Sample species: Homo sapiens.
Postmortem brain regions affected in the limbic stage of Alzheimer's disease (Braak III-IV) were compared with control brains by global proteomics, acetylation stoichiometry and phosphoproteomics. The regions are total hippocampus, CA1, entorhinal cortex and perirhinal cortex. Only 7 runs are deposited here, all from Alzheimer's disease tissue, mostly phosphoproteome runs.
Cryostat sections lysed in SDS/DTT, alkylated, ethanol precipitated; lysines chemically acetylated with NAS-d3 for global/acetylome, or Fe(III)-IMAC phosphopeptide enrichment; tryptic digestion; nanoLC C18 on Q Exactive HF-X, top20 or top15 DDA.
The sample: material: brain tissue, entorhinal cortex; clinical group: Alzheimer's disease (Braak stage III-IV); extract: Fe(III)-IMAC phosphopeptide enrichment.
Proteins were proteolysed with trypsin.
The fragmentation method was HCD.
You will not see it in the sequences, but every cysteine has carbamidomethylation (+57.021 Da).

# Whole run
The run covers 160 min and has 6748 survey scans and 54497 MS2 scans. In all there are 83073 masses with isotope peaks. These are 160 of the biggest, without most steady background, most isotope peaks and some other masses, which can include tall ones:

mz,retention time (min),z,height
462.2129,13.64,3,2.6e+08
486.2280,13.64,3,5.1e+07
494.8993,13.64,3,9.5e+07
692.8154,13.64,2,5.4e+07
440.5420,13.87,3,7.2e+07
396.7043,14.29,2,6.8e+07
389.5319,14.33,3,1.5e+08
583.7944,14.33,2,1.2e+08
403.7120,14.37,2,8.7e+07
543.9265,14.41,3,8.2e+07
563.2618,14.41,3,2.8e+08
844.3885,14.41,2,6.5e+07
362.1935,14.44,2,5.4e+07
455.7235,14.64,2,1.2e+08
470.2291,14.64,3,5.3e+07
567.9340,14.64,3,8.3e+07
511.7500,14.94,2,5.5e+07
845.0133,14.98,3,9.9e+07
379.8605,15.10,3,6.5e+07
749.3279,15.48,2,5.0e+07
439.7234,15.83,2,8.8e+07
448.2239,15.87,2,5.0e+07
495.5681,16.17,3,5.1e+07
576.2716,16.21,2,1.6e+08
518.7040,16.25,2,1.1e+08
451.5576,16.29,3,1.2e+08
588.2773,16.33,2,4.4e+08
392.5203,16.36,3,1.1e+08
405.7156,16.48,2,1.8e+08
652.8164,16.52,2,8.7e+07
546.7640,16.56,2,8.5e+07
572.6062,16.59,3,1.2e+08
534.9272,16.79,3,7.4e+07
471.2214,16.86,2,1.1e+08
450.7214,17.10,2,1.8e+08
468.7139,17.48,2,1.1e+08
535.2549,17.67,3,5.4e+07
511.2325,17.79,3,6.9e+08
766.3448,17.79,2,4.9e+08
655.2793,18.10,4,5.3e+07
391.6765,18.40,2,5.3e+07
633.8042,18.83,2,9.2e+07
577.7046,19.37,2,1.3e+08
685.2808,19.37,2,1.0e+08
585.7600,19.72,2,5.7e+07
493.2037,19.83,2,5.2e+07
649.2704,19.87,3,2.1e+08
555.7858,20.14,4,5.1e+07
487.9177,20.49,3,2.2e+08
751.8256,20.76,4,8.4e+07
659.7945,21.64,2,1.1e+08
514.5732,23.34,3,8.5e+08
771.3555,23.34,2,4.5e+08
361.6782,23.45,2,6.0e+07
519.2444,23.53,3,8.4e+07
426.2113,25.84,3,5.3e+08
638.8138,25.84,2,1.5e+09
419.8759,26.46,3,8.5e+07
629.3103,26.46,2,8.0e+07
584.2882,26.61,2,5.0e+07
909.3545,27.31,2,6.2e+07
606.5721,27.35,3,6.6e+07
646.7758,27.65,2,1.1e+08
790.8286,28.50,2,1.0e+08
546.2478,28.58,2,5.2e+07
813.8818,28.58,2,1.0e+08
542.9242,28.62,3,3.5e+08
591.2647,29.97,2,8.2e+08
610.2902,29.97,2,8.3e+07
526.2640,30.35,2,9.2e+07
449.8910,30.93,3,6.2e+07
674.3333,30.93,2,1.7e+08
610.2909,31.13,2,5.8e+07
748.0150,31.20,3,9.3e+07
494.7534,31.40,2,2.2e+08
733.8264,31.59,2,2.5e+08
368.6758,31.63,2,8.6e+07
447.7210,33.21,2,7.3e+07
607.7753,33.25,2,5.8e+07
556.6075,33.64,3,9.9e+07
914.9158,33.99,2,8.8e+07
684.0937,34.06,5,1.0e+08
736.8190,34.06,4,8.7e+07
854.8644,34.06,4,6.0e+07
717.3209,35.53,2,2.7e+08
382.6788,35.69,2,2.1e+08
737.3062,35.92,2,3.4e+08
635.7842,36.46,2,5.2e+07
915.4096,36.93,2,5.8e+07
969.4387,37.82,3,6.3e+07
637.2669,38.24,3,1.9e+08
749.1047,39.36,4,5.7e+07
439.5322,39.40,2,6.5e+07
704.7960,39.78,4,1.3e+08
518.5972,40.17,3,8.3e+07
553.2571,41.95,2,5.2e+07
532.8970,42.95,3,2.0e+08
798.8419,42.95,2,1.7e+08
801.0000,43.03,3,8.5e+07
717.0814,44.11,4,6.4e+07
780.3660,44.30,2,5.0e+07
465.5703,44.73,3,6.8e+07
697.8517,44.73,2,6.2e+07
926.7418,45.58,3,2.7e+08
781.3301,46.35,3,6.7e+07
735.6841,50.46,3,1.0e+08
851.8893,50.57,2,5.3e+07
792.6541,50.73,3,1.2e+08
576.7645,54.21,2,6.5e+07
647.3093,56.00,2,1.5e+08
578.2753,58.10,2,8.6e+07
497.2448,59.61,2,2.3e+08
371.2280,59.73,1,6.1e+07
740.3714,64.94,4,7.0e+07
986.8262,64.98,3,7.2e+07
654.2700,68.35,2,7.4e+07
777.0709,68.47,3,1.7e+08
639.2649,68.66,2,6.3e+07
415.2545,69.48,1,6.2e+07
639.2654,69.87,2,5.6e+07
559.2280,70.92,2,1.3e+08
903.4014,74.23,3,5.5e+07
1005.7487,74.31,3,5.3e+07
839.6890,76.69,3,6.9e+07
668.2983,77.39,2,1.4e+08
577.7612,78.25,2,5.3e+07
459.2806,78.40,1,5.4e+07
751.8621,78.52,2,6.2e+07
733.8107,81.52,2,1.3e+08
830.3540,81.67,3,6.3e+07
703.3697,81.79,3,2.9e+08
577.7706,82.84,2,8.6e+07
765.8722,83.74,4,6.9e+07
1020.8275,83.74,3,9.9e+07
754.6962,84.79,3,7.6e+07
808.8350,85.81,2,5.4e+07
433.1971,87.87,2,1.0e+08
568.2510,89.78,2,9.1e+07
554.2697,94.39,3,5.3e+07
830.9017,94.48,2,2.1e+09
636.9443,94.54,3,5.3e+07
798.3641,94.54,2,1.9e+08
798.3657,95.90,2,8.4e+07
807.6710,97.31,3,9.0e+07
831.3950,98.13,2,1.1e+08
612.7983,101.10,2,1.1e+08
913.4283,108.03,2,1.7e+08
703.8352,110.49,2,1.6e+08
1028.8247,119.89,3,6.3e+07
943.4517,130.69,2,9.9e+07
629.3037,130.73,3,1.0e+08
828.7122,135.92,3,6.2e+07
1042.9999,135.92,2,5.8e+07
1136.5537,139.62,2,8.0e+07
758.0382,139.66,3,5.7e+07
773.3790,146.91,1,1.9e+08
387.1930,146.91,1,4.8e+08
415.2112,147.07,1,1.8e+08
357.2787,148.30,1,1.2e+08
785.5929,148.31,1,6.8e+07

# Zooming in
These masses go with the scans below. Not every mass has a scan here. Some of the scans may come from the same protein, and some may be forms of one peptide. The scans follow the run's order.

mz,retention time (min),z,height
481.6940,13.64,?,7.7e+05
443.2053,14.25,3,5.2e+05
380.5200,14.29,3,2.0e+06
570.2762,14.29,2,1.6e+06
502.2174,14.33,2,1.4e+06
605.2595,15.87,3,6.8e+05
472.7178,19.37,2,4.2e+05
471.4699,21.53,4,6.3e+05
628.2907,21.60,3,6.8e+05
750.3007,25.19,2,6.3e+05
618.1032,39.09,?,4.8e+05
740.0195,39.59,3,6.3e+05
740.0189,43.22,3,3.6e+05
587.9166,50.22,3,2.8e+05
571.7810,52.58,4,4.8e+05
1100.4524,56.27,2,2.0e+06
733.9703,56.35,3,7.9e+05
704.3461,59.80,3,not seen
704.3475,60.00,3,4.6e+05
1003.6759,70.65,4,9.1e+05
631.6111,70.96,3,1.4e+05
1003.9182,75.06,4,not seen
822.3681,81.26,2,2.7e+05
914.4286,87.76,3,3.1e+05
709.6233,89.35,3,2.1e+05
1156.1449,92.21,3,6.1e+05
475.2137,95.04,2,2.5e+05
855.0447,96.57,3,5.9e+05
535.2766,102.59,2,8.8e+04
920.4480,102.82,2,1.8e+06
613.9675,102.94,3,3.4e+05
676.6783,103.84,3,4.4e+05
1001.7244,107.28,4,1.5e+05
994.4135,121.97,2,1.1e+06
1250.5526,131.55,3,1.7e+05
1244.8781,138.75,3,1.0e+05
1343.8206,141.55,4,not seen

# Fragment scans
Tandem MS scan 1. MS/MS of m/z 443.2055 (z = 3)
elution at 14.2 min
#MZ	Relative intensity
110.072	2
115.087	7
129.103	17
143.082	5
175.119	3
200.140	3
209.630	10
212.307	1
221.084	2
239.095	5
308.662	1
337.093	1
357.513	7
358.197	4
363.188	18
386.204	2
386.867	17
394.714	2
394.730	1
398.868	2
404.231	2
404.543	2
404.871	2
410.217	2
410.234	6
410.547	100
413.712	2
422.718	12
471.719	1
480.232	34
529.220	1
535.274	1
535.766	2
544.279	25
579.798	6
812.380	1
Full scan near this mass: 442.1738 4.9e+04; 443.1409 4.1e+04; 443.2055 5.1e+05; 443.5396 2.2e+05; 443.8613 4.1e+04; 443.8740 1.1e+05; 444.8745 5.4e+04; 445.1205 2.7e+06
Ranked matches:
1) AAKDEVS(ph)ESRR: fairly confident
2) AAKDEVSES(ph)RR: doubtful
Protein: Neurofilament light polypeptide (NEFL, P07196)
Fragment assignments for the first candidate: 115.087: a2; 143.082: b2; 175.119: y1; 200.140: AK internal; 209.630: y3²⁺; 308.662: y5-H3PO4²⁺; 358.197: y6-H3PO4²⁺; 386.204: b4; 410.547: precursor-H3PO4³⁺; 422.718: y7-H3PO4²⁺; 480.232: y8-H3PO4²⁺; 529.220: y8²⁺; 544.279: y9-H3PO4²⁺; 579.798: y10-H3PO4²⁺; 812.380: b8-H3PO4

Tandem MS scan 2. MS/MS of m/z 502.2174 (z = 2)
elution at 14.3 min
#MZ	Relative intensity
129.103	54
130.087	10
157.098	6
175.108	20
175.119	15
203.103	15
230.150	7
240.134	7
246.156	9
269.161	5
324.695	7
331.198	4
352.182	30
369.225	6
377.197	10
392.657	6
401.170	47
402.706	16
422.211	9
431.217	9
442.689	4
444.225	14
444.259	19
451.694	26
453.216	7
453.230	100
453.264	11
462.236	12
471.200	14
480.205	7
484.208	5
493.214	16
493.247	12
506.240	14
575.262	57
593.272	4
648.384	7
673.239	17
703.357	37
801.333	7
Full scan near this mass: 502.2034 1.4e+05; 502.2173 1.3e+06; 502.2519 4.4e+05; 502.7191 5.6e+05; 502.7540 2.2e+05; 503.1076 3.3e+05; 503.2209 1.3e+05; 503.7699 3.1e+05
Ranked matches:
1) TTKS(ph)EMAR: confident
Protein: Neurofilament light polypeptide (NEFL, P07196)
Fragment assignments: 175.108: a2; 175.119: y1; 203.103: b2; 230.150: TK internal; 246.156: y2; 331.198: b3; 352.182: y6-H3PO4²⁺; 377.197: y3; 392.657: y6-NH3²⁺; 401.170: y6²⁺; 402.706: y7-H3PO4²⁺; 442.689: y7-H2O²⁺; 451.694: y7²⁺; 453.230: precursor-H3PO4²⁺; 493.214: precursor-H2O²⁺; 506.240: y4; 575.262: y5-H3PO4; 673.239: y5; 703.357: y6-H3PO4; 801.333: y6

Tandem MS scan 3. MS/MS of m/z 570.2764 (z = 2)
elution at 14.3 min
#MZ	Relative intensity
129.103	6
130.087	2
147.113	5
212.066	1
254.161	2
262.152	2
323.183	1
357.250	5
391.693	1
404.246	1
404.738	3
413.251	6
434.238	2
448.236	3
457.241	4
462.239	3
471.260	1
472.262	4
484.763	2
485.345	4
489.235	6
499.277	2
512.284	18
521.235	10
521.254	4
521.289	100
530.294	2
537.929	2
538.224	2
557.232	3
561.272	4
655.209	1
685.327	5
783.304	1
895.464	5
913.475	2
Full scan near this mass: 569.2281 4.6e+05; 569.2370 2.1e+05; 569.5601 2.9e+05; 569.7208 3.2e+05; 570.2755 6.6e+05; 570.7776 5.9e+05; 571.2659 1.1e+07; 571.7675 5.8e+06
Ranked matches:
1) TDS(ph)RDKPLK: confident
Protein: Peptidyl-prolyl cis-trans isomerase B (PPIB, P23284)
Fragment assignments: 129.103: y1-H2O; 130.087: y1-NH3; 147.113: y1; 357.250: y3; 391.693: b7-H3PO4²⁺; 413.251: y7-H3PO4²⁺; 448.236: b8-H3PO4²⁺; 462.239: y7²⁺; 485.345: y4; 521.289: precursor-H3PO4²⁺; 557.232: b5-H3PO4; 561.272: precursor-H2O²⁺; 655.209: b5; 685.327: b6-H3PO4; 783.304: b6; 895.464: b8-H3PO4

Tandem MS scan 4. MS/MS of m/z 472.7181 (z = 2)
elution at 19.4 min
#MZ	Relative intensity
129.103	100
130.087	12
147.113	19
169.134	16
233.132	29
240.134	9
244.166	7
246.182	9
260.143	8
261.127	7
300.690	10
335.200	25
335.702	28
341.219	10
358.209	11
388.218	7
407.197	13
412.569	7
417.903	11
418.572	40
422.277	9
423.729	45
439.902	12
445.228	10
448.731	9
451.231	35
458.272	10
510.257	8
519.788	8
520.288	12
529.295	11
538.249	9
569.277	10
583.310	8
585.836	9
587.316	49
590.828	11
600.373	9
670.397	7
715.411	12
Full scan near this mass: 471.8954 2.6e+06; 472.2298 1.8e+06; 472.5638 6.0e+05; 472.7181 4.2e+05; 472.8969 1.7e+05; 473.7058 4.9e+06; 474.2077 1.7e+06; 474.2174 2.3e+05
Ranked matches:
1) MKES(ph)ITR: fairly confident
2) MKESIT(ph)R: doubtful
Protein: Filamin-C (FLNC, Q14315)
Fragment assignments for the first candidate: 260.143: b2; 358.209: y6-H3PO4²⁺; 407.197: y6²⁺; 423.729: precursor-H3PO4²⁺; 458.272: y4-H3PO4; 587.316: y5-H3PO4; 715.411: y6-H3PO4

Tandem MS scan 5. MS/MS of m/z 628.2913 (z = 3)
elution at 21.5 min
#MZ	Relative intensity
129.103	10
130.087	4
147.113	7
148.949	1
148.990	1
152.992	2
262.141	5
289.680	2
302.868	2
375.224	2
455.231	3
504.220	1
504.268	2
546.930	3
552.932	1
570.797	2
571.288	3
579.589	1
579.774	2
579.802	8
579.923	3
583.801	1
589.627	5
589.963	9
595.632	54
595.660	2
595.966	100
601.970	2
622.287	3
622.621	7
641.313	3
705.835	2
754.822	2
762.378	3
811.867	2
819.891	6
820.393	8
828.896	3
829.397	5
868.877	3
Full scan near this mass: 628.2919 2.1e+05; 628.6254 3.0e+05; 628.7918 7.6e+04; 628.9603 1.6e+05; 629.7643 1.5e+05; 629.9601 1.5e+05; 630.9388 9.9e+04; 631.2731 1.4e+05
Ranked matches:
1) VRRPS(ph)ESDKEDELDK: fairly confident
2) VRRPSES(ph)DKEDELDK: doubtful
Protein: A-kinase anchor protein 12 (AKAP12, Q02952)
Fragment assignments for the first candidate: 129.103: y1-H2O; 130.087: y1-NH3; 147.113: y1; 262.141: y2; 289.680: b5-H3PO4²⁺; 375.224: y3; 455.231: b8-H3PO4²⁺; 504.220: b8²⁺; 504.268: y4; 583.801: b10-H3PO4²⁺; 595.632: precursor-H3PO4³⁺; 595.966: precursor-H3PO4³⁺ 13C; 622.287: precursor-H2O³⁺; 622.621: precursor-NH3³⁺; 641.313: b11-H3PO4²⁺; 705.835: b12-H3PO4²⁺; 754.822: b12²⁺; 762.378: b13-H3PO4²⁺; 819.891: b14-H3PO4²⁺; 820.393: b14-H3PO4²⁺ 13C; 868.877: b14²⁺

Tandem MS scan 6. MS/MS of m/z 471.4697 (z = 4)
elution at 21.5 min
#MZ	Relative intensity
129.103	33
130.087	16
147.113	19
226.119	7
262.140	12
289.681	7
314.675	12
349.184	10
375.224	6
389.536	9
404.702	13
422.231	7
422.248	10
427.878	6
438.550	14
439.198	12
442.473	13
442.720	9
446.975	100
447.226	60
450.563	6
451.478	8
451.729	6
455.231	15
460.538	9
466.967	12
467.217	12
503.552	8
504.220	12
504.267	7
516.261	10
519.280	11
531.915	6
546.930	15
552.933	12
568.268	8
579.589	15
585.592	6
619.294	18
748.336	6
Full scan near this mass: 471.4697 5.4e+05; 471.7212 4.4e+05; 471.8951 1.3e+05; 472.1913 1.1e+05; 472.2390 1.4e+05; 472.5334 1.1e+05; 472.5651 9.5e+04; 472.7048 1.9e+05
Same neutral mass as scan 5, in a different charge state and at about the same time. Shared peaks include scan 5's b8²⁺, y1, y2, y3 and y4.
Ranked matches:
1) VRRPS(ph)ESDKEDELDK: leaning
2) VRRPSES(ph)DKEDELDK: doubtful
Protein: A-kinase anchor protein 12 (AKAP12, Q02952)
Fragment assignments for the first candidate: 129.103: y1-H2O; 130.087: y1-NH3; 147.113: y1; 262.140: y2; 289.681: b5-H3PO4²⁺; 375.224: y3; 446.975: precursor-H3PO4⁴⁺; 447.226: precursor-H3PO4⁴⁺ 13C; 455.231: b8-H3PO4²⁺; 460.538: b11³⁺; 466.967: precursor-H2O⁴⁺; 467.217: precursor-NH3⁴⁺; 503.552: b12³⁺; 504.220: b8²⁺; 504.267: y4; 519.280: b9-H3PO4²⁺; 568.268: b9²⁺; 579.589: b14³⁺; 619.294: y5; 748.336: y6

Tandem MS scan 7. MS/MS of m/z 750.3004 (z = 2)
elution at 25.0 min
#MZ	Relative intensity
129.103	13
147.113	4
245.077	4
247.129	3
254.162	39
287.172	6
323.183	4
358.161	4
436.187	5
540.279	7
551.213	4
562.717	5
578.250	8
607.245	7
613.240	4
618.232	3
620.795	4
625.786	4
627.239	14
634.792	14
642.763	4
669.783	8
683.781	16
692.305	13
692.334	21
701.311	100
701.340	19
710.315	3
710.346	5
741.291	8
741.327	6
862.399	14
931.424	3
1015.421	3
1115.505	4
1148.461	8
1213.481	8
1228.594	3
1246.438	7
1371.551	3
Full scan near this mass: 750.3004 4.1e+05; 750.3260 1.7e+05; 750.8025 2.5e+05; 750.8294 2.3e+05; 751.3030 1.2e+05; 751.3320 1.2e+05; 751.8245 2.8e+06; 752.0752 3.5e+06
Ranked matches:
1) RPSES(ph)DKEDELD: doubtful
2) RPS(ph)ESDKEDELD: doubtful
Protein: A-kinase anchor protein 12 (AKAP12, Q02952), if the peptide is right
Fragment assignments for the first candidate: 245.077: ED internal; 247.129: y2; 254.162: b2; 323.183: b3-H2O; 358.161: y3-H2O; 562.717: b9²⁺; 578.250: b10-H3PO4²⁺; 618.232: b10-H2O²⁺; 627.239: b10²⁺; 634.792: b11-H3PO4²⁺; 683.781: b11²⁺; 701.311: precursor-H3PO4²⁺; 741.291: precursor-H2O²⁺; 1148.461: y10-H3PO4; 1246.438: y10

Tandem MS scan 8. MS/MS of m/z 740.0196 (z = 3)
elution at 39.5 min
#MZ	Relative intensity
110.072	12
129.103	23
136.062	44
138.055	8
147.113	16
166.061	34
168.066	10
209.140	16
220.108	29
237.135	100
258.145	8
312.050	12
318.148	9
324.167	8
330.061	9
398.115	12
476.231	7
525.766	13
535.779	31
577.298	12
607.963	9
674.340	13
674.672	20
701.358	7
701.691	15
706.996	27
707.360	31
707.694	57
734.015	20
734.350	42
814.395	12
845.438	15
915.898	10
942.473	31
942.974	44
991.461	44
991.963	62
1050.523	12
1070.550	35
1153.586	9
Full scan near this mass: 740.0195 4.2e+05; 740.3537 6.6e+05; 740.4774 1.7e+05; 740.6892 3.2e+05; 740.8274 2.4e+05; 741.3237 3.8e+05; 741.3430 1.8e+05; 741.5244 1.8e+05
Ranked matches:
1) VHSESDKAIT(ph)PQAQEELQK: fairly confident
Protein: A-kinase anchor protein 12 (AKAP12, Q02952)
Fragment assignments: 110.072: Imm-H; 129.103: y1-H2O; 147.113: y1; 209.140: a2; 237.135: b2; 258.145: y2-NH3; 324.167: b3; 525.766: b10-H3PO4²⁺; 535.779: y9²⁺; 577.298: y10-H3PO4²⁺; 706.996: y18³⁺; 707.360: precursor-H3PO4³⁺; 707.694: precursor-H3PO4³⁺ 13C; 734.015: precursor-H2O³⁺; 734.350: precursor-NH3³⁺; 845.438: y7; 915.898: b16²⁺; 942.473: y17-H3PO4²⁺; 942.974: y17-H3PO4²⁺ 13C; 991.461: y17²⁺; 991.963: y17²⁺ 13C; 1050.523: b10-H3PO4; 1070.550: y9; 1153.586: y10-H3PO4

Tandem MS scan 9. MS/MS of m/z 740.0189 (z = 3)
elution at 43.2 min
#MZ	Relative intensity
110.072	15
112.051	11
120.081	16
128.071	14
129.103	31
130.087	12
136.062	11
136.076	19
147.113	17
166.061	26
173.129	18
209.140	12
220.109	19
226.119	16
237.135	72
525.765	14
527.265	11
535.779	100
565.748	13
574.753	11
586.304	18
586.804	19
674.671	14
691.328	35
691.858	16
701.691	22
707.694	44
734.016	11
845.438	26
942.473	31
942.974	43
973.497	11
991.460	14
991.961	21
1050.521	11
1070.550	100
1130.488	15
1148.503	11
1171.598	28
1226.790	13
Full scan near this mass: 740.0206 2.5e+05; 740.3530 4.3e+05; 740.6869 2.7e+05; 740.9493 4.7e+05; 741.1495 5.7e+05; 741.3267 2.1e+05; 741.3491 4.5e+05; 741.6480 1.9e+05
The same precursor as scan 8, but 4 min later. A modification may sit on another residue here, which would move the fragments between the two sites. Recurring here: that scan's b2, y1, y7, y9, y9²⁺ and y17²⁺.
Ranked matches:
1) VHSES(ph)DKAITPQAQEELQK: tentative
2) VHS(ph)ESDKAITPQAQEELQK: doubtful
Protein: A-kinase anchor protein 12 (AKAP12, Q02952)
Fragment assignments for the first candidate: 110.072: Imm-H; 129.103: y1-H2O; 130.087: y1-NH3; 147.113: y1; 209.140: a2; 226.119: PQ internal; 237.135: b2; 525.765: b10-H3PO4²⁺; 527.265: y9-NH3²⁺; 535.779: y9²⁺; 565.748: b10-H2O²⁺; 574.753: b10²⁺; 586.304: y10²⁺; 586.804: y10²⁺ 13C; 734.016: precursor-H2O³⁺; 845.438: y7; 942.473: y17-H3PO4²⁺; 942.974: y17-H3PO4²⁺ 13C; 973.497: y8; 991.460: y17²⁺; 991.961: y17²⁺ 13C; 1050.521: b10-H3PO4; 1070.550: y9; 1130.488: b10-H2O; 1148.503: b10; 1171.598: y10

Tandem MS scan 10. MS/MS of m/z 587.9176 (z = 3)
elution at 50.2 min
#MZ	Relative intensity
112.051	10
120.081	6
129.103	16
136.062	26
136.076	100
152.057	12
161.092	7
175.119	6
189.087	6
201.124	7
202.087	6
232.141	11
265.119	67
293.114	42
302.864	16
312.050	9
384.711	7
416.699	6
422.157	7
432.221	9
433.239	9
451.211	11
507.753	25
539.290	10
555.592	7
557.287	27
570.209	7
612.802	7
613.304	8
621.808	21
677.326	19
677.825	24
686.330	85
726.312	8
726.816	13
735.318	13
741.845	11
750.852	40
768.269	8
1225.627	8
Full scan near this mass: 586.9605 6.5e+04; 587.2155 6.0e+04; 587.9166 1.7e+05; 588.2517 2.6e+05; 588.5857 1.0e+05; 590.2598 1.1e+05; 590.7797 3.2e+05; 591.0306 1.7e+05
Ranked matches:
1) YEEEVLS(ph)REDAEGR: confident
Protein: Neurofilament light polypeptide (NEFL, P07196)
Fragment assignments: 136.076: Imm-Y; 175.119: y1; 232.141: y2; 265.119: a2; 293.114: b2; 416.699: y7²⁺; 422.157: b3; 432.221: y4; 451.211: y8-H3PO4²⁺; 507.753: y9-H3PO4²⁺; 557.287: y10-H3PO4²⁺; 621.808: y11-H3PO4²⁺; 686.330: y12-H3PO4²⁺; 726.312: y12-H2O²⁺; 726.816: y12-H2O²⁺ 13C; 735.318: y12²⁺; 750.852: y13-H3PO4²⁺

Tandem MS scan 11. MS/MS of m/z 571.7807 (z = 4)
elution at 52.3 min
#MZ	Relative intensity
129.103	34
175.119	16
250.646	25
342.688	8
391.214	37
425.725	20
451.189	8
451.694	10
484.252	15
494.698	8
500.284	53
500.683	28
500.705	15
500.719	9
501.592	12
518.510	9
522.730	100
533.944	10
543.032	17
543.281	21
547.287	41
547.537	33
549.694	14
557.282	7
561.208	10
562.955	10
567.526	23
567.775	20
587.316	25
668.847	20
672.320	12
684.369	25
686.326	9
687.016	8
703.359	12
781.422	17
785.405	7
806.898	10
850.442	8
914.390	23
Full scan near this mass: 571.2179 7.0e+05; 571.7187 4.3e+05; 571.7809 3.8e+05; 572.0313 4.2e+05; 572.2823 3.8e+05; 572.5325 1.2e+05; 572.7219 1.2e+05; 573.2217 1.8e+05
Ranked matches:
1) KDDALELQSHAKS(ph)PPSPVER: confident
Protein: A-kinase anchor protein 12 (AKAP12, Q02952)
Fragment assignments: 175.119: y1; 250.646: y4²⁺; 342.688: y6²⁺; 391.214: y7²⁺; 425.725: y8-H3PO4²⁺; 500.284: y4; 543.281: b5; 547.287: precursor-H3PO4⁴⁺; 547.537: precursor-H3PO4⁴⁺ 13C; 567.526: precursor-NH3⁴⁺; 567.775: precursor-NH3⁴⁺ 13C; 587.316: y5; 668.847: b12²⁺; 672.320: b6; 684.369: y6; 686.326: y12²⁺; 703.359: b13-H3PO4²⁺; 781.422: y7; 785.405: b7; 806.898: y14²⁺; 850.442: y8-H3PO4

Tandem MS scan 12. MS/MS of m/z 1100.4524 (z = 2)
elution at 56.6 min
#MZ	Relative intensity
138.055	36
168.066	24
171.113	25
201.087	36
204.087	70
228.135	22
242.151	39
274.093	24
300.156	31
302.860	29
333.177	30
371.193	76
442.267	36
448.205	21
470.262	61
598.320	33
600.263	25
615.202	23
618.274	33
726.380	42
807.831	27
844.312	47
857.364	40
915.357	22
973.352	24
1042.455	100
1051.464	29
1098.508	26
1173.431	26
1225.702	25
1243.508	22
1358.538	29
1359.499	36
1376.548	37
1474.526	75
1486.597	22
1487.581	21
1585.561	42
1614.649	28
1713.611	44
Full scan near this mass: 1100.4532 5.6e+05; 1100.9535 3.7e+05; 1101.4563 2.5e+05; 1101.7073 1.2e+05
Ranked matches:
1) GLAEVQQDGEAEEGATS(ph)DGEK: fairly confident
Protein: A-kinase anchor protein 12 (AKAP12, Q02952)
Fragment assignments: 171.113: b2; 201.087: AE internal; 228.135: VQ internal; 242.151: b3; 300.156: AEV internal; 333.177: y3; 371.193: b4; 442.267: a5; 448.205: y4; 470.262: b5; 598.320: b6; 615.202: y5; 618.274: y6-H3PO4; 726.380: b7; 844.312: y8; 915.357: y17²⁺; 973.352: y9; 1051.464: precursor-H3PO4²⁺; 1098.508: b11; 1173.431: y11; 1359.499: y13; 1376.548: y14-H3PO4; 1474.526: y14; 1585.561: y15-NH3; 1713.611: y16-NH3

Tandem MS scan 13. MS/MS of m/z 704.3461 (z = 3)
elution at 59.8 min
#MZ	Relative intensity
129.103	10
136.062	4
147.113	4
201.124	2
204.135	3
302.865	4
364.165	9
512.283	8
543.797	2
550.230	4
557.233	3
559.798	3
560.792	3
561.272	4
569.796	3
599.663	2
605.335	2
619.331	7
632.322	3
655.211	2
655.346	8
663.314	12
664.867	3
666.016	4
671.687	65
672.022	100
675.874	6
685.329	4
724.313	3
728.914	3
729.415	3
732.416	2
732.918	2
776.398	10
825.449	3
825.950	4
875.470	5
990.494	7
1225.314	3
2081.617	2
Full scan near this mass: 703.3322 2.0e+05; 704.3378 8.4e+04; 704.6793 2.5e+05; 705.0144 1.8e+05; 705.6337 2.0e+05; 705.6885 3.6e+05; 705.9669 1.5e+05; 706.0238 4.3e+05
Ranked matches:
1) TDS(ph)RDKPLKDVIIADCGK: tentative
2) T(ph)DSRDKPLKDVIIADCGK: tentative
Protein: Peptidyl-prolyl cis-trans isomerase B (PPIB, P23284)
Fragment assignments for the first candidate: 129.103: y1-H2O; 147.113: y1; 204.135: y2; 364.165: y3; 512.283: b9-H3PO4²⁺; 550.230: y5; 557.233: b5-H3PO4; 559.798: y10²⁺; 561.272: b9²⁺; 569.796: b10-H3PO4²⁺; 619.331: b11-H3PO4²⁺; 632.322: y16³⁺; 655.211: b5; 663.314: y6; 664.867: y12²⁺; 671.687: precursor-H3PO4³⁺; 672.022: precursor-H3PO4³⁺ 13C; 675.874: b12-H3PO4²⁺; 685.329: b6-H3PO4; 728.914: y13²⁺; 729.415: y13²⁺ 13C; 732.416: b13-H3PO4²⁺; 732.918: b13-H3PO4²⁺ 13C; 776.398: y7; 825.449: b15-H3PO4²⁺; 825.950: b15-H3PO4²⁺ 13C; 875.470: y8; 990.494: y9

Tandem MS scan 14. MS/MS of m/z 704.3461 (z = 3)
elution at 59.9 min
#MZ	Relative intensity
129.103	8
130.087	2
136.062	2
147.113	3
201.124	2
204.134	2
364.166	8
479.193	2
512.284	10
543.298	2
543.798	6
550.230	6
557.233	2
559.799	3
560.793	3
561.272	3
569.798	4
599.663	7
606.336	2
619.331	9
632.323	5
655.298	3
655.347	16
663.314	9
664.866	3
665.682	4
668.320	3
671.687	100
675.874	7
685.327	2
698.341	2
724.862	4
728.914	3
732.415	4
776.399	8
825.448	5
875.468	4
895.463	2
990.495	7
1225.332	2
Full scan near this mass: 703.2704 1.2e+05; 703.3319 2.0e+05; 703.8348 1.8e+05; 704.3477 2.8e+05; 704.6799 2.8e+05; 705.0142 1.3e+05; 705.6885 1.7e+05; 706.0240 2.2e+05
Ranked matches:
1) TDS(ph)RDKPLKDVIIADCGK: leaning
2) T(ph)DSRDKPLKDVIIADCGK: doubtful
Protein: Peptidyl-prolyl cis-trans isomerase B (PPIB, P23284)
Fragment assignments for the first candidate: 129.103: y1-H2O; 130.087: y1-NH3; 147.113: y1; 204.134: y2; 364.166: y3; 479.193: y4; 512.284: b9-H3PO4²⁺; 550.230: y5; 557.233: b5-H3PO4; 559.799: y10²⁺; 561.272: b9²⁺; 569.798: b10-H3PO4²⁺; 619.331: b11-H3PO4²⁺; 632.323: y16³⁺; 663.314: y6; 664.866: y12²⁺; 668.320: b11²⁺; 671.687: precursor-H3PO4³⁺; 675.874: b12-H3PO4²⁺; 685.327: b6-H3PO4; 698.341: precursor-H2O³⁺; 724.862: b12²⁺; 728.914: y13²⁺; 732.415: b13-H3PO4²⁺; 776.399: y7; 825.448: b15-H3PO4²⁺; 875.468: y8; 895.463: b8-H3PO4; 990.495: y9

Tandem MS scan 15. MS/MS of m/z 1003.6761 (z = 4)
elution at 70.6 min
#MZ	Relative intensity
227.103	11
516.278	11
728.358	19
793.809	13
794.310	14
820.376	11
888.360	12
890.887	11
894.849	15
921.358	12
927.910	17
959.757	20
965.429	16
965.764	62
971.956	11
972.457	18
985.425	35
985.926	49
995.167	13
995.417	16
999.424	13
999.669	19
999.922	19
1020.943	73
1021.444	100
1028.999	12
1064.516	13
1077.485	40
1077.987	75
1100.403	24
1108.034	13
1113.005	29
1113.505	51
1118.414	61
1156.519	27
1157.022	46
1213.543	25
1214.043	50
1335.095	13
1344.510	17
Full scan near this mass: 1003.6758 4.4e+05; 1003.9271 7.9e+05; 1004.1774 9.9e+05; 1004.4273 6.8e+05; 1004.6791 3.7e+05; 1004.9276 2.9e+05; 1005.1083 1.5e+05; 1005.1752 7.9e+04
Ranked matches:
1) EDEKGDDVDDPENQNSALADTDASGGLTKES(ph)PDTNGPK: leaning
2) EDEKGDDVDDPENQNSALADTDAS(ph)GGLTKESPDTNGPK: doubtful
3) EDEKGDDVDDPENQNSALADTDASGGLT(ph)KESPDTNGPK: doubtful
Protein: A-kinase anchor protein 12 (AKAP12, Q02952)
Fragment assignments for the first candidate: 227.103: PE internal; 516.278: y5; 728.358: y7; 793.809: b14²⁺; 794.310: b14²⁺ 13C; 888.360: b8; 921.358: b17-NH3²⁺; 927.910: y18²⁺; 965.429: y28³⁺; 971.956: y20-H3PO4²⁺; 972.457: y20-H3PO4²⁺ 13C; 985.425: y19²⁺; 985.926: y19²⁺ 13C; 999.424: precursor-NH3⁴⁺; 999.669: precursor-NH3⁴⁺ 13C; 999.922: precursor-NH3⁴⁺ 13C2; 1020.943: y20²⁺; 1021.444: y20²⁺ 13C; 1077.485: y21²⁺; 1077.987: y21²⁺ 13C; 1100.403: b10-H2O; 1113.005: y22²⁺; 1113.505: y22²⁺ 13C; 1118.414: b10; 1156.519: y23²⁺; 1157.022: y23²⁺ 13C; 1213.543: y24²⁺; 1214.043: y24²⁺ 13C; 1344.510: b12

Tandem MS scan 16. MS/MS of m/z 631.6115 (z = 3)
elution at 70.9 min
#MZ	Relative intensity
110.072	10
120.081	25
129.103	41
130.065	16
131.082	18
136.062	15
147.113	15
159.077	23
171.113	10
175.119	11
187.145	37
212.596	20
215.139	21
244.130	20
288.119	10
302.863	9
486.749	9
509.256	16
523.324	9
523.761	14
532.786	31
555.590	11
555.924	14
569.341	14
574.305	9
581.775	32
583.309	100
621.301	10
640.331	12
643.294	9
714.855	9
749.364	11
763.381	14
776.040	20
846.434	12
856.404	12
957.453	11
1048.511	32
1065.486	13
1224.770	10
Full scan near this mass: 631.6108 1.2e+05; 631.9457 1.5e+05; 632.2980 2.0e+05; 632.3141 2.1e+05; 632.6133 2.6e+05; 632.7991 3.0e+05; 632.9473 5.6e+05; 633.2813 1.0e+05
Ranked matches:
1) SAESPTS(ph)PVTSETGSTFK: tentative
2) SAES(ph)PTSPVTSETGSTFK: doubtful
3) SAESPT(ph)SPVTSETGSTFK: doubtful
Protein: A-kinase anchor protein 12 (AKAP12, Q02952)
Fragment assignments for the first candidate: 120.081: Imm-F; 129.103: y1-H2O; 131.082: a2; 147.113: y1; 159.077: b2; 288.119: b3; 640.331: y6; 856.404: y8; 957.453: y9

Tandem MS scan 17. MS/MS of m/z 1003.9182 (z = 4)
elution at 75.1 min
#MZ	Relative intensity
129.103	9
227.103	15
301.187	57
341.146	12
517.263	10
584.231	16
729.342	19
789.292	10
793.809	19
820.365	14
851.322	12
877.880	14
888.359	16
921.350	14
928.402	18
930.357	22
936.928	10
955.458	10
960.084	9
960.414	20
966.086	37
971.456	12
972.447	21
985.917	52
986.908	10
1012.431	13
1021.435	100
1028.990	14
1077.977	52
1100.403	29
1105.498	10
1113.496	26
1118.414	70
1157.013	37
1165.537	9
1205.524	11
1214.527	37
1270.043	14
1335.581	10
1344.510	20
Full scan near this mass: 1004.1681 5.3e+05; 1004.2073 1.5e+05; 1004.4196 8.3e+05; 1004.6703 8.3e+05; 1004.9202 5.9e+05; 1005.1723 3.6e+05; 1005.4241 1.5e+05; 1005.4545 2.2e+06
Ranked matches:
1) EDEKGDDVDDPENQNS(ph)ALADTDASGGLTKESPDTN(deam)GPK: tentative
Protein: A-kinase anchor protein 12 (AKAP12, Q02952), if the peptide is right
Fragment assignments: 129.103: y1-H2O; 301.187: y3; 341.146: PEN internal; 517.263: y5; 729.342: y7; 789.292: b7; 793.809: b14²⁺; 888.359: b8; 936.928: y19-H2O²⁺; 972.447: y20-H2O²⁺; 1028.990: y21-H2O²⁺; 1100.403: b10-H2O; 1118.414: b10; 1157.013: y23²⁺; 1205.524: y24-NH3²⁺; 1344.510: b12

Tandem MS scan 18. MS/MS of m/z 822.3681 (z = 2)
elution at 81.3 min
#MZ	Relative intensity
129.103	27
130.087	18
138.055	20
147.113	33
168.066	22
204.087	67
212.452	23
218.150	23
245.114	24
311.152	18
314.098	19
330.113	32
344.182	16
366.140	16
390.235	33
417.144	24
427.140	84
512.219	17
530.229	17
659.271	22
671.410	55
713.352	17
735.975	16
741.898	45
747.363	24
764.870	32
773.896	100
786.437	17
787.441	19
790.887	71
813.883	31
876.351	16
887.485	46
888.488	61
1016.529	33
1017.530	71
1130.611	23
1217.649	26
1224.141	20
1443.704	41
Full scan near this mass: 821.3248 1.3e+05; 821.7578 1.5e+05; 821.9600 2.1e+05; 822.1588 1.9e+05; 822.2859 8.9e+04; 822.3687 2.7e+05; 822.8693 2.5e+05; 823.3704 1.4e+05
Ranked matches:
1) MSES(ph)LETDPAITAAK: leaning
2) MS(ph)ESLETDPAITAAK: doubtful
Protein: Ras-related protein Rab-3C (RAB3C, Q96E17)
Fragment assignments for the first candidate: 129.103: y1-H2O; 130.087: y1-NH3; 147.113: y1; 218.150: y2; 330.113: b3-H2O; 344.182: LET internal; 390.235: y4; 417.144: b4-H3PO4; 530.229: b5-H3PO4; 659.271: b6-H3PO4; 671.410: y7; 786.437: y8; 887.485: y9; 1016.529: y10

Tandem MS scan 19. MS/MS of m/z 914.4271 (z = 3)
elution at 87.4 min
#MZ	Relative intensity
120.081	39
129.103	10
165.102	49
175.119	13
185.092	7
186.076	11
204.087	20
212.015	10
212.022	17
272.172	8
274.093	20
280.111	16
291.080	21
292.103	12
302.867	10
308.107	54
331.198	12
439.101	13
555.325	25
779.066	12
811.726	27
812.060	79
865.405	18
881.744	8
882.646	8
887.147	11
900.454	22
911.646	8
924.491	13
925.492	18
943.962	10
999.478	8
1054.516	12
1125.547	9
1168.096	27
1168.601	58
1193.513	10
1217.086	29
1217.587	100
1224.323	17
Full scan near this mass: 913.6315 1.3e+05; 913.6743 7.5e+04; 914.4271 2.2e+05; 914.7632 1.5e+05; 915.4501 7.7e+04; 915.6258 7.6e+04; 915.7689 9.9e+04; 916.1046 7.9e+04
Ranked matches:
1) FCPSSFQSPTRPPLAS(ph)PTHYAPSK picked at isotope +1: doubtful
2) FCPSSFQS(ph)PTRPPLASPTHYAPSK picked at isotope +1: doubtful
Protein: 5'-AMP-activated protein kinase subunit gamma-2 (PRKAG2, Q9UGJ0), if the peptide is right
Fragment assignments for the first candidate: 120.081: Imm-F; 129.103: y1-H2O; 280.111: a2; 308.107: b2; 331.198: y3; 811.726: y22³⁺; 812.060: y22³⁺ 13C; 900.454: y8; 943.962: y17²⁺; 999.478: y18-NH3²⁺; 1168.096: y22-H3PO4²⁺; 1168.601: y22-H3PO4²⁺ 13C; 1217.086: y22²⁺; 1217.587: y22²⁺ 13C

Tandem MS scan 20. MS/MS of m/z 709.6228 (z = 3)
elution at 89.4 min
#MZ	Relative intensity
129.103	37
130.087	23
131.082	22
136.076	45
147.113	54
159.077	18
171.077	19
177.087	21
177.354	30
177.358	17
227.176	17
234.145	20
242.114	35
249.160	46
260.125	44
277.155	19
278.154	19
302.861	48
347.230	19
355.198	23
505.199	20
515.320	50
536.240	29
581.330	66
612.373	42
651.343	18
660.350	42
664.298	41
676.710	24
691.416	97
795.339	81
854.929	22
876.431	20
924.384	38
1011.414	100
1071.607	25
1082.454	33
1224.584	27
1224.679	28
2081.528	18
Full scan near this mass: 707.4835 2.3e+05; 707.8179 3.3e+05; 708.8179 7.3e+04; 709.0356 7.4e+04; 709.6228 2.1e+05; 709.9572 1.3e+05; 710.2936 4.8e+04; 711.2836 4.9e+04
Ranked matches:
1) SATLSSTES(ph)TASEMQEEMK: doubtful
2) SATLSS(ph)TESTASEMQEEMK: doubtful
3) SATLSST(ph)ESTASEMQEEMK: doubtful
4) SATLS(ph)STESTASEMQEEMK: doubtful
Protein: A-kinase anchor protein 12 (AKAP12, Q02952)
Fragment assignments for the first candidate: 129.103: y1-H2O; 130.087: y1-NH3; 131.082: a2; 147.113: y1; 159.077: b2; 242.114: b3-H2O; 260.125: b3; 278.154: y2; 355.198: b4-H2O; 536.240: y4; 664.298: y5; 795.339: y6; 924.384: y7; 1011.414: y8; 1082.454: y9

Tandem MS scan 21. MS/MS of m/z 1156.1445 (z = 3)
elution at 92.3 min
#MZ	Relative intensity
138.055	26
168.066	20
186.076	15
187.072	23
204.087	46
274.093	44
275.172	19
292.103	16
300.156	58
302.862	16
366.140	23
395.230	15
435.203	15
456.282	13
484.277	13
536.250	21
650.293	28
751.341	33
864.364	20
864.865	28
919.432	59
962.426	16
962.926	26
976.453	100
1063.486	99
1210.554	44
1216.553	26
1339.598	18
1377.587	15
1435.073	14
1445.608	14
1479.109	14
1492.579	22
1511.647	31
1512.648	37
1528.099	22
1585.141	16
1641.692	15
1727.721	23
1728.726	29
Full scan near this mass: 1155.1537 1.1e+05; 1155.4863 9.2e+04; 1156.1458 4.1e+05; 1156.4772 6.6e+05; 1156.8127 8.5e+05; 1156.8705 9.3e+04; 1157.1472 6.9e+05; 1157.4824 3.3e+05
Ranked matches:
1) EGILADCEKEACS(ph)PVSEGDEFSGPATNTCGAK: confident
Protein: Solute carrier family 7 member 14 (SLC7A14, Q8TBB6)
Fragment assignments: 187.072: b2; 275.172: y3; 300.156: b3; 395.230: b4-H2O; 435.203: y4; 456.282: a5; 484.277: b5; 536.250: y5; 650.293: y6; 751.341: y7; 864.364: y17²⁺; 864.865: y17²⁺ 13C; 919.432: y9; 962.426: y19²⁺; 962.926: y19²⁺ 13C; 976.453: y10; 1063.486: y11; 1210.554: y12; 1216.553: b11; 1339.598: y13; 1445.608: b13-H3PO4; 1511.647: y15; 1512.648: y15 13C; 1727.721: y17; 1728.726: y17 13C

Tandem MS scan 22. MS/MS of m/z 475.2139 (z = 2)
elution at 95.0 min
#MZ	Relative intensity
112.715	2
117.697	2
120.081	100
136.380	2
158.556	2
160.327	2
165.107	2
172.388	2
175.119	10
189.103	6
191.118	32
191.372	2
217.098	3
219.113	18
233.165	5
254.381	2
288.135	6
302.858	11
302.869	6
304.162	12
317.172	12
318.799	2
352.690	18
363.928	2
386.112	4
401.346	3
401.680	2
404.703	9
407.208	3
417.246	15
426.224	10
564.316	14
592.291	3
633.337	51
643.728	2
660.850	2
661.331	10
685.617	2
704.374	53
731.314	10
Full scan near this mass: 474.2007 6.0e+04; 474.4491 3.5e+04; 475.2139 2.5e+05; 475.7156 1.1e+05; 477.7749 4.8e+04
Ranked matches:
1) FAS(ph)FIER: confident
Protein: Neurofilament light polypeptide (NEFL, P07196)
Fragment assignments: 120.081: Imm-F; 175.119: y1; 191.118: a2; 219.113: b2; 288.135: b3-H3PO4; 304.162: y2; 317.172: y5-H3PO4²⁺; 352.690: y6-H3PO4²⁺; 386.112: b3; 401.680: y6²⁺; 417.246: y3; 426.224: precursor-H3PO4²⁺; 564.316: y4; 633.337: y5-H3PO4; 704.374: y6-H3PO4; 731.314: y5

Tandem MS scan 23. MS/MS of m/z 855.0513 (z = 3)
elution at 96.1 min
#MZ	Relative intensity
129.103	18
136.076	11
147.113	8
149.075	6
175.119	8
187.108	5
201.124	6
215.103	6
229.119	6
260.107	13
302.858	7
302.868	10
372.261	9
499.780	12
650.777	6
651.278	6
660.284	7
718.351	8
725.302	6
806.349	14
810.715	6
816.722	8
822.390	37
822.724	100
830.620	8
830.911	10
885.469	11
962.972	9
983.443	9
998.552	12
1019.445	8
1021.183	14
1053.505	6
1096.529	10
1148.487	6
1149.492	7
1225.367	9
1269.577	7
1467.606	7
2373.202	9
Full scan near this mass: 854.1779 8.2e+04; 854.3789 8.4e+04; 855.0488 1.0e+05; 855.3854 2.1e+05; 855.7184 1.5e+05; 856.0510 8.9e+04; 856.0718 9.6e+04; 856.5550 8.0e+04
Ranked matches:
1) DRFGLEGDEESTMLEESVS(ph)PKK: leaning
2) DRFGLEGDEESTMLEES(ph)VSPKK: doubtful
Protein: Talin-2 (TLN2, Q9Y4G6)
Fragment assignments for the first candidate: 129.103: y1-H2O; 147.113: y1; 372.261: y3; 499.780: y9-H3PO4²⁺; 718.351: b6; 725.302: b13-H2O²⁺; 822.390: precursor-H3PO4³⁺; 822.724: precursor-H3PO4³⁺ 13C; 885.469: y8-H3PO4; 983.443: y8; 998.552: y9-H3PO4; 1019.445: b9; 1096.529: y9; 1148.487: b10; 1149.492: b10 13C; 1467.606: b13

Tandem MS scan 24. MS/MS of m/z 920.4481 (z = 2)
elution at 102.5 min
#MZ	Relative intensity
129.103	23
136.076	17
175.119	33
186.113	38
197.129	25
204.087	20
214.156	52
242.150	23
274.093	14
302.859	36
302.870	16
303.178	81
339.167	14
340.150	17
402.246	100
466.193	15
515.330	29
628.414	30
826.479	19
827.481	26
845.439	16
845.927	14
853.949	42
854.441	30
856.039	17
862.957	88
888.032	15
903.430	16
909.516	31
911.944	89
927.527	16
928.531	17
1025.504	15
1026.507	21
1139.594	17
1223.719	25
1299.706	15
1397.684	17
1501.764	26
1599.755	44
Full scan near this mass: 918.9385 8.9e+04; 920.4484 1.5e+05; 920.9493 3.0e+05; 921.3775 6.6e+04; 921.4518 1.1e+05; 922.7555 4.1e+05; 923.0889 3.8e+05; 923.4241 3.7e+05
Ranked matches:
1) QIDSGSNLTT(ph)DLIVQR: fairly confident
2) QIDSGSNLT(ph)TDLIVQR: doubtful
Protein: Ethanolamine-phosphate cytidylyltransferase (PCYT2, Q99447)
Fragment assignments for the first candidate: 175.119: y1; 214.156: a2; 242.150: b2; 303.178: y2; 339.167: b3-H2O; 340.150: b3-NH3; 402.246: y3; 515.330: y4; 628.414: y5; 826.479: y7-H3PO4; 927.527: y8-H3PO4; 928.531: y8-H3PO4 13C; 1025.504: y8

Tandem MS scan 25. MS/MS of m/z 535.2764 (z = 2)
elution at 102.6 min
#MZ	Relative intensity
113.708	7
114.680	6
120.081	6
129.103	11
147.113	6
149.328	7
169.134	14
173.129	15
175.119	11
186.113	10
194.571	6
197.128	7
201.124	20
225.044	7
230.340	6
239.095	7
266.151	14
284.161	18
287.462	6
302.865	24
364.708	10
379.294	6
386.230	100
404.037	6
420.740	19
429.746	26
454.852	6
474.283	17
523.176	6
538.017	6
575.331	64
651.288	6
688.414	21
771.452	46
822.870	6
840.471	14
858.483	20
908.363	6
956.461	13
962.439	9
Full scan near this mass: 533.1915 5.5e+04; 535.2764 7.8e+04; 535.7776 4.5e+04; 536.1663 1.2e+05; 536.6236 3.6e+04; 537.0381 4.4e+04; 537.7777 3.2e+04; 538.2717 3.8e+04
Ranked matches:
1) LST(ph)ITWIR: confident
Protein: Solute carrier family 7 member 14 (SLC7A14, Q8TBB6)
Fragment assignments: 173.129: a2; 175.119: y1; 201.124: b2; 284.161: b3-H3PO4; 386.230: y6-H3PO4²⁺; 429.746: y7-H3PO4²⁺; 474.283: y3; 575.331: y4; 688.414: y5; 771.452: y6-H3PO4; 858.483: y7-H3PO4; 956.461: y7

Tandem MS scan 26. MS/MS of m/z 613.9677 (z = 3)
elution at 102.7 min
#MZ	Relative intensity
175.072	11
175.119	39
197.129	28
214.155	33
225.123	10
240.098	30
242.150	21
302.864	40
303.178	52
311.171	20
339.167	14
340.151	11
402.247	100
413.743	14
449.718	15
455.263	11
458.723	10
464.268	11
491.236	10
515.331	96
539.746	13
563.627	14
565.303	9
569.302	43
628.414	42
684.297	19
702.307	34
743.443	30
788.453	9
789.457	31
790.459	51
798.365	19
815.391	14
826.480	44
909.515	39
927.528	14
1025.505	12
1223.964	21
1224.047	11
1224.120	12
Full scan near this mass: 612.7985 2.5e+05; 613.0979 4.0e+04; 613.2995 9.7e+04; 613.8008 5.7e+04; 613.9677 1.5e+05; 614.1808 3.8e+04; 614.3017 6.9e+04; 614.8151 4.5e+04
The same neutral mass as scan 24, in a different charge state and at about the same time. Recurring here: that scan's b2, y1, y2, y3, y4, y5 and y8.
Ranked matches:
1) QIDSGSNLTT(ph)DLIVQR: confident
Protein: Ethanolamine-phosphate cytidylyltransferase (PCYT2, Q99447)
Fragment assignments: 175.119: y1; 214.155: a2; 225.123: b2-NH3; 242.150: b2; 303.178: y2; 339.167: b3-H2O; 340.151: b3-NH3; 402.247: y3; 413.743: y7-H3PO4²⁺; 464.268: y8-H3PO4²⁺; 515.331: y4; 628.414: y5; 684.297: b7-H2O; 702.307: b7; 743.443: y6; 798.365: b8-NH3; 815.391: b8; 826.480: y7-H3PO4; 927.528: y8-H3PO4; 1025.505: y8

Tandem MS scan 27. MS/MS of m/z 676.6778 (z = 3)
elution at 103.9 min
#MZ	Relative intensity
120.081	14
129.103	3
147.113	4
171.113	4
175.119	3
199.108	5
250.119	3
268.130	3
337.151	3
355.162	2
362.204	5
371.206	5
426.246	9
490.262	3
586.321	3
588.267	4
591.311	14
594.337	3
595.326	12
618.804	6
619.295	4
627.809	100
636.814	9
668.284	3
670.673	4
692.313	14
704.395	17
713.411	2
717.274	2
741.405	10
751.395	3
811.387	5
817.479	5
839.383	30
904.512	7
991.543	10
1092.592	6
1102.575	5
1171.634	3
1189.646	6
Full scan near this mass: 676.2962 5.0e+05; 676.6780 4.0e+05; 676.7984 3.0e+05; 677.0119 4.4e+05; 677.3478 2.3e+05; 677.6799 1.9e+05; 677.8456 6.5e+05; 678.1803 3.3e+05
Ranked matches:
1) SRS(ph)LPAFPTSSLLTQSQK: leaning
2) S(ph)RSLPAFPTSSLLTQSQK: doubtful
Protein: Lysosomal-trafficking regulator (LYST, Q99698)
Fragment assignments for the first candidate: 120.081: Imm-F; 129.103: y1-H2O; 147.113: y1; 171.113: PT-CO internal; 199.108: PT internal; 362.204: y3; 371.206: b7-H3PO4²⁺; 426.246: b4-H3PO4; 490.262: y4; 586.321: y11-H2O²⁺; 591.311: y5; 594.337: b6-H3PO4; 595.326: y11²⁺; 670.673: precursor-H2O³⁺; 692.313: b6; 704.395: y6; 741.405: b7-H3PO4; 811.387: a7; 817.479: y7; 839.383: b7; 904.512: y8; 991.543: y9; 1092.592: y10; 1171.634: y11-H2O; 1189.646: y11

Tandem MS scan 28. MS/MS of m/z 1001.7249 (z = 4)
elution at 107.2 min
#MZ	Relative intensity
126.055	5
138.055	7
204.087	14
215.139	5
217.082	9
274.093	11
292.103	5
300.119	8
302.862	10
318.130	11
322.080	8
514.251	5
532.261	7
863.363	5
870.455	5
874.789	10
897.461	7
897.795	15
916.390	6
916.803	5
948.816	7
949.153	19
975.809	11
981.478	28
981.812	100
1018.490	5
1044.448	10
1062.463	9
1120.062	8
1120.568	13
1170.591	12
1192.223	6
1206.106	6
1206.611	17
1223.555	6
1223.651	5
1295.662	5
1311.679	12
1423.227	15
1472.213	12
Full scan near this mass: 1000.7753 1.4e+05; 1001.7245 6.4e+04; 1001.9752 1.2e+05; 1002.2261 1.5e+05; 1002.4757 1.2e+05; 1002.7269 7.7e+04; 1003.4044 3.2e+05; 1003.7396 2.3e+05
Ranked matches:
1) SETLTSEDAQPGS(ph)PLATGTDQVSLDKPLSSAAHLDDAAK: tentative
Protein: Phosphatase and actin regulator 3 (PHACTR3, Q96KR7), if the peptide is right
Fragment assignments: 217.082: b2; 300.119: b3-H2O; 318.130: b3; 322.080: PGS(ph) internal; 514.251: b5-H2O; 532.261: b5; 863.363: b8; 916.390: b9-H2O; 981.478: y29³⁺; 1044.448: b10-H2O; 1062.463: b10; 1120.062: y22²⁺; 1120.568: y22²⁺ 13C; 1170.591: y23²⁺; 1206.106: y24²⁺; 1295.662: y13

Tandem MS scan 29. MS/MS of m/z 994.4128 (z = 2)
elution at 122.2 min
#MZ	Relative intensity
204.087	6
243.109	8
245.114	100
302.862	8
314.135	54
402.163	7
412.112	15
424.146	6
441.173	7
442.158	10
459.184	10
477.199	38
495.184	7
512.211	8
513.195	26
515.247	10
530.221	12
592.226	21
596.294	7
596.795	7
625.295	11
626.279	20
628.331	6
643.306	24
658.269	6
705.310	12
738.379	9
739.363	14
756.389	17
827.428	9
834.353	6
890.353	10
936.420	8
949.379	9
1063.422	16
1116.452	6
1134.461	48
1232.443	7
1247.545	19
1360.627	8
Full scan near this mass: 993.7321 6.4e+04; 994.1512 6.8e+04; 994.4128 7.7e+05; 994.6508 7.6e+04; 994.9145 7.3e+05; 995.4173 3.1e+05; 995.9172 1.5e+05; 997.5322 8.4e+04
Ranked matches:
1) QNSEALIANDELDYS(ph)PE: confident
Protein: Solute carrier family 7 member 14 (SLC7A14, Q8TBB6)
Fragment assignments: 243.109: b2; 245.114: y2; 314.135: y3-H3PO4; 402.163: NSEA internal; 412.112: y3; 441.173: b4-H2O; 442.158: b4-NH3; 459.184: b4; 477.199: y4-H3PO4; 512.211: b5-H2O; 513.195: b5-NH3; 530.221: b5; 592.226: y5-H3PO4; 625.295: b6-H2O; 626.279: b6-NH3; 643.306: b6; 705.310: y6-H3PO4; 738.379: b7-H2O; 739.363: b7-NH3; 756.389: b7; 827.428: b8; 834.353: y7-H3PO4; 949.379: y8-H3PO4; 1063.422: y9-H3PO4; 1134.461: y10-H3PO4; 1232.443: y10; 1247.545: y11-H3PO4; 1360.627: y12-H3PO4

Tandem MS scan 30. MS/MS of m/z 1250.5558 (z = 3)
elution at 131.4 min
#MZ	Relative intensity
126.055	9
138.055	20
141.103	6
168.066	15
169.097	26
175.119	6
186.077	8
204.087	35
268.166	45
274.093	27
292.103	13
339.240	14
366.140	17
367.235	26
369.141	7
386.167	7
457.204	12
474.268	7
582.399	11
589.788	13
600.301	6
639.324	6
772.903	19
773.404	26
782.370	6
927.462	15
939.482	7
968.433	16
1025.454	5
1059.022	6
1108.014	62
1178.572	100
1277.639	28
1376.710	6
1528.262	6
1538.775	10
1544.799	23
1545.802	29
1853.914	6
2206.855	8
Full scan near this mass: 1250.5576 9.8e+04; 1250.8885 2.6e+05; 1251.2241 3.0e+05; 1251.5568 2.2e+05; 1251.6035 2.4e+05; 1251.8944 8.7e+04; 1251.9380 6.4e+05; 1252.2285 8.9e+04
Ranked matches:
1) QEQAPVEDAGPTGANEDDS(ph)DVPAVVPLSEYDAVER: tentative
2) QEQAPVEDAGPT(ph)GANEDDSDVPAVVPLSEYDAVER: doubtful
Protein: A-kinase anchor protein 12 (AKAP12, Q02952)
Fragment assignments for the first candidate: 175.119: y1; 268.166: APV internal; 367.235: VPAV internal; 369.141: b3-NH3; 386.167: b3; 457.204: b4; 474.268: y4; 589.788: y10²⁺; 639.324: y11²⁺; 772.903: y14²⁺; 773.404: y14²⁺ 13C; 782.370: b7; 968.433: b9; 1025.454: b10; 1178.572: y10; 1277.639: y11; 1376.710: y12; 1544.799: y14; 1545.802: y14 13C

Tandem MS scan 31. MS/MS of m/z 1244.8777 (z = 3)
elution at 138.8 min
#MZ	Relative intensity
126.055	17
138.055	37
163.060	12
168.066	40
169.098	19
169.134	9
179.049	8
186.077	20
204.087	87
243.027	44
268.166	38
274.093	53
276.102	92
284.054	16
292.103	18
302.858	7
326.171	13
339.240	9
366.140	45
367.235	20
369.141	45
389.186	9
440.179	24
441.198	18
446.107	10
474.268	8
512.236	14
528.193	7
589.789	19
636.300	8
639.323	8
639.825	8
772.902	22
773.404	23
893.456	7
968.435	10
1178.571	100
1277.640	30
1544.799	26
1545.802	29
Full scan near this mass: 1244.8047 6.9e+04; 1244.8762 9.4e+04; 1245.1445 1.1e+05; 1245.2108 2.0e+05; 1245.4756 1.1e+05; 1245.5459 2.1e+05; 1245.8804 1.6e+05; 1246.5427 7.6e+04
Ranked matches:
1) (pyro)-QEQAPVEDAGPTGANEDDS(ph)DVPAVVPLSEYDAVER: tentative
2) (pyro)-QEQAPVEDAGPT(ph)GANEDDSDVPAVVPLSEYDAVER: doubtful
Protein: A-kinase anchor protein 12 (AKAP12, Q02952)
Fragment assignments for the first candidate: 268.166: APV internal; 326.171: PVE internal; 367.235: VPAV internal; 369.141: b3; 440.179: b4; 441.198: PVED internal; 474.268: y4; 512.236: PVEDA internal; 589.789: y10²⁺; 636.300: b6; 639.323: y11²⁺; 639.825: y11²⁺ 13C; 772.902: y14²⁺; 773.404: y14²⁺ 13C; 968.435: y8; 1178.571: y10; 1277.640: y11; 1544.799: y14; 1545.802: y14 13C

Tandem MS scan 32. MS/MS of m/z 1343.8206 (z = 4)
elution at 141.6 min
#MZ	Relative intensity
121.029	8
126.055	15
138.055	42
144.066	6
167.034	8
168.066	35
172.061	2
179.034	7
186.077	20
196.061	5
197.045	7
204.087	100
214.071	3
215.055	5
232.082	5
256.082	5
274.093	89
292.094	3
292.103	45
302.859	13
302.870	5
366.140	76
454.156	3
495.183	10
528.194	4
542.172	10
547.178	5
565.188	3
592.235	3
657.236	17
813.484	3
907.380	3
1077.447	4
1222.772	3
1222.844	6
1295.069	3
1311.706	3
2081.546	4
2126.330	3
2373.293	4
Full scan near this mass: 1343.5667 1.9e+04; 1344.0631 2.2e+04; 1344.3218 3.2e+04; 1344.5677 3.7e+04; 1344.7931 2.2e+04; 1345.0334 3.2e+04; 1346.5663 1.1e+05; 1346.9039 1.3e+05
Ranked matches: none found

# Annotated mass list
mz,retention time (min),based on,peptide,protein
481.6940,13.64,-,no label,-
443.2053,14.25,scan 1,AAKDEVS(ph)ESRR (site uncertain),NEFL
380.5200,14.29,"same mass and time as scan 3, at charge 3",TDS(ph)RDKPLK,PPIB
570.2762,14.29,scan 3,TDS(ph)RDKPLK,PPIB
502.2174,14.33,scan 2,TTKS(ph)EMAR,NEFL
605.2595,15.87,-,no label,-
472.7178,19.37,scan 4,MKES(ph)ITR (site uncertain),FLNC
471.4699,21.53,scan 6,VRRPS(ph)ESDKEDELDK (site uncertain),AKAP12
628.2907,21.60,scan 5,VRRPS(ph)ESDKEDELDK (site uncertain),AKAP12
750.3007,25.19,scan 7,RPSES(ph)DKEDELD (only a guess),"AKAP12, if the peptide is right"
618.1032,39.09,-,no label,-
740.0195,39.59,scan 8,VHSESDKAIT(ph)PQAQEELQK,AKAP12
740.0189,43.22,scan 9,VHSES(ph)DKAITPQAQEELQK (site uncertain),AKAP12
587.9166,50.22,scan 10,YEEEVLS(ph)REDAEGR,NEFL
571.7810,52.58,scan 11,KDDALELQSHAKS(ph)PPSPVER,AKAP12
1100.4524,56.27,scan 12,GLAEVQQDGEAEEGATS(ph)DGEK,AKAP12
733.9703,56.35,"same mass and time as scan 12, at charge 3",GLAEVQQDGEAEEGATS(ph)DGEK,AKAP12
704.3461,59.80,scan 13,TDS(ph)RDKPLKDVIIADCGK (site uncertain),PPIB
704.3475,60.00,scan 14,TDS(ph)RDKPLKDVIIADCGK (site uncertain),PPIB
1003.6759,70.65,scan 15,EDEKGDDVDDPENQNSALADTDASGGLTKES(ph)PDTNGPK (site uncertain),AKAP12
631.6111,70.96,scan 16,SAESPTS(ph)PVTSETGSTFK (site uncertain),AKAP12
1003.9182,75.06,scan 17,EDEKGDDVDDPENQNS(ph)ALADTDASGGLTKESPDTN(deam)GPK (uncertain),"AKAP12, if the peptide is right"
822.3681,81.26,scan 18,MSES(ph)LETDPAITAAK (site uncertain),RAB3C
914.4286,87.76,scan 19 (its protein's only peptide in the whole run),FCPSSFQSPTRPPLAS(ph)PTHYAPSK picked at isotope +1 (only a guess),"PRKAG2, if the peptide is right (rests on one peptide)"
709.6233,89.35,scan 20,SATLSSTES(ph)TASEMQEEMK (site uncertain),AKAP12
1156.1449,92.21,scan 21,EGILADCEKEACS(ph)PVSEGDEFSGPATNTCGAK,SLC7A14
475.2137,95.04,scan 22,FAS(ph)FIER,NEFL
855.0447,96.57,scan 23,DRFGLEGDEESTMLEESVS(ph)PKK (site uncertain),TLN2
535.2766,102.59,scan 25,LST(ph)ITWIR,SLC7A14
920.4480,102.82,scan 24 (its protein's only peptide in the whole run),QIDSGSNLTT(ph)DLIVQR (site uncertain),PCYT2 (rests on one peptide)
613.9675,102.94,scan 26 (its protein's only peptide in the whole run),QIDSGSNLTT(ph)DLIVQR,PCYT2 (rests on one peptide)
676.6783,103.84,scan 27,SRS(ph)LPAFPTSSLLTQSQK (site uncertain),LYST
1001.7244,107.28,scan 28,SETLTSEDAQPGS(ph)PLATGTDQVSLDKPLSSAAHLDDAAK (uncertain),"PHACTR3, if the peptide is right"
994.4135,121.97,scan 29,QNSEALIANDELDYS(ph)PE,SLC7A14
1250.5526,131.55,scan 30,QEQAPVEDAGPTGANEDDS(ph)DVPAVVPLSEYDAVER (site uncertain),AKAP12
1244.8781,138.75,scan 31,(pyro)-QEQAPVEDAGPTGANEDDS(ph)DVPAVVPLSEYDAVER (site uncertain),AKAP12
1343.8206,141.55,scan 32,no label,-

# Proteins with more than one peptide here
- Scans 1, 2, 10 and 22: 4 peptides of Neurofilament light polypeptide (NEFL, P07196). These scans cover residues 101-107, 178-191, 300-310 and 360-367 of its 543 residues.
- Scans 3, 13 and 14: 2 peptides of Peptidyl-prolyl cis-trans isomerase B (PPIB, P23284). These scans cover residues 187-204 of its 216 residues.
- Scans 5, 6, 8, 9, 11, 12, 15, 16, 20, 30 and 31: 8 peptides of A-kinase anchor protein 12 (AKAP12, Q02952). These scans cover residues 280-297, 582-602, 623-637, 640-658, 823-857, 1316-1335, 1697-1734 and 1751-1769 of its 1782 residues. Scans 7 and 17 may belong here too.
- Scans 21, 25 and 29: 3 peptides of Solute carrier family 7 member 14 (SLC7A14, Q8TBB6). These scans cover residues 453-484, 650-657 and 755-771 of its 771 residues.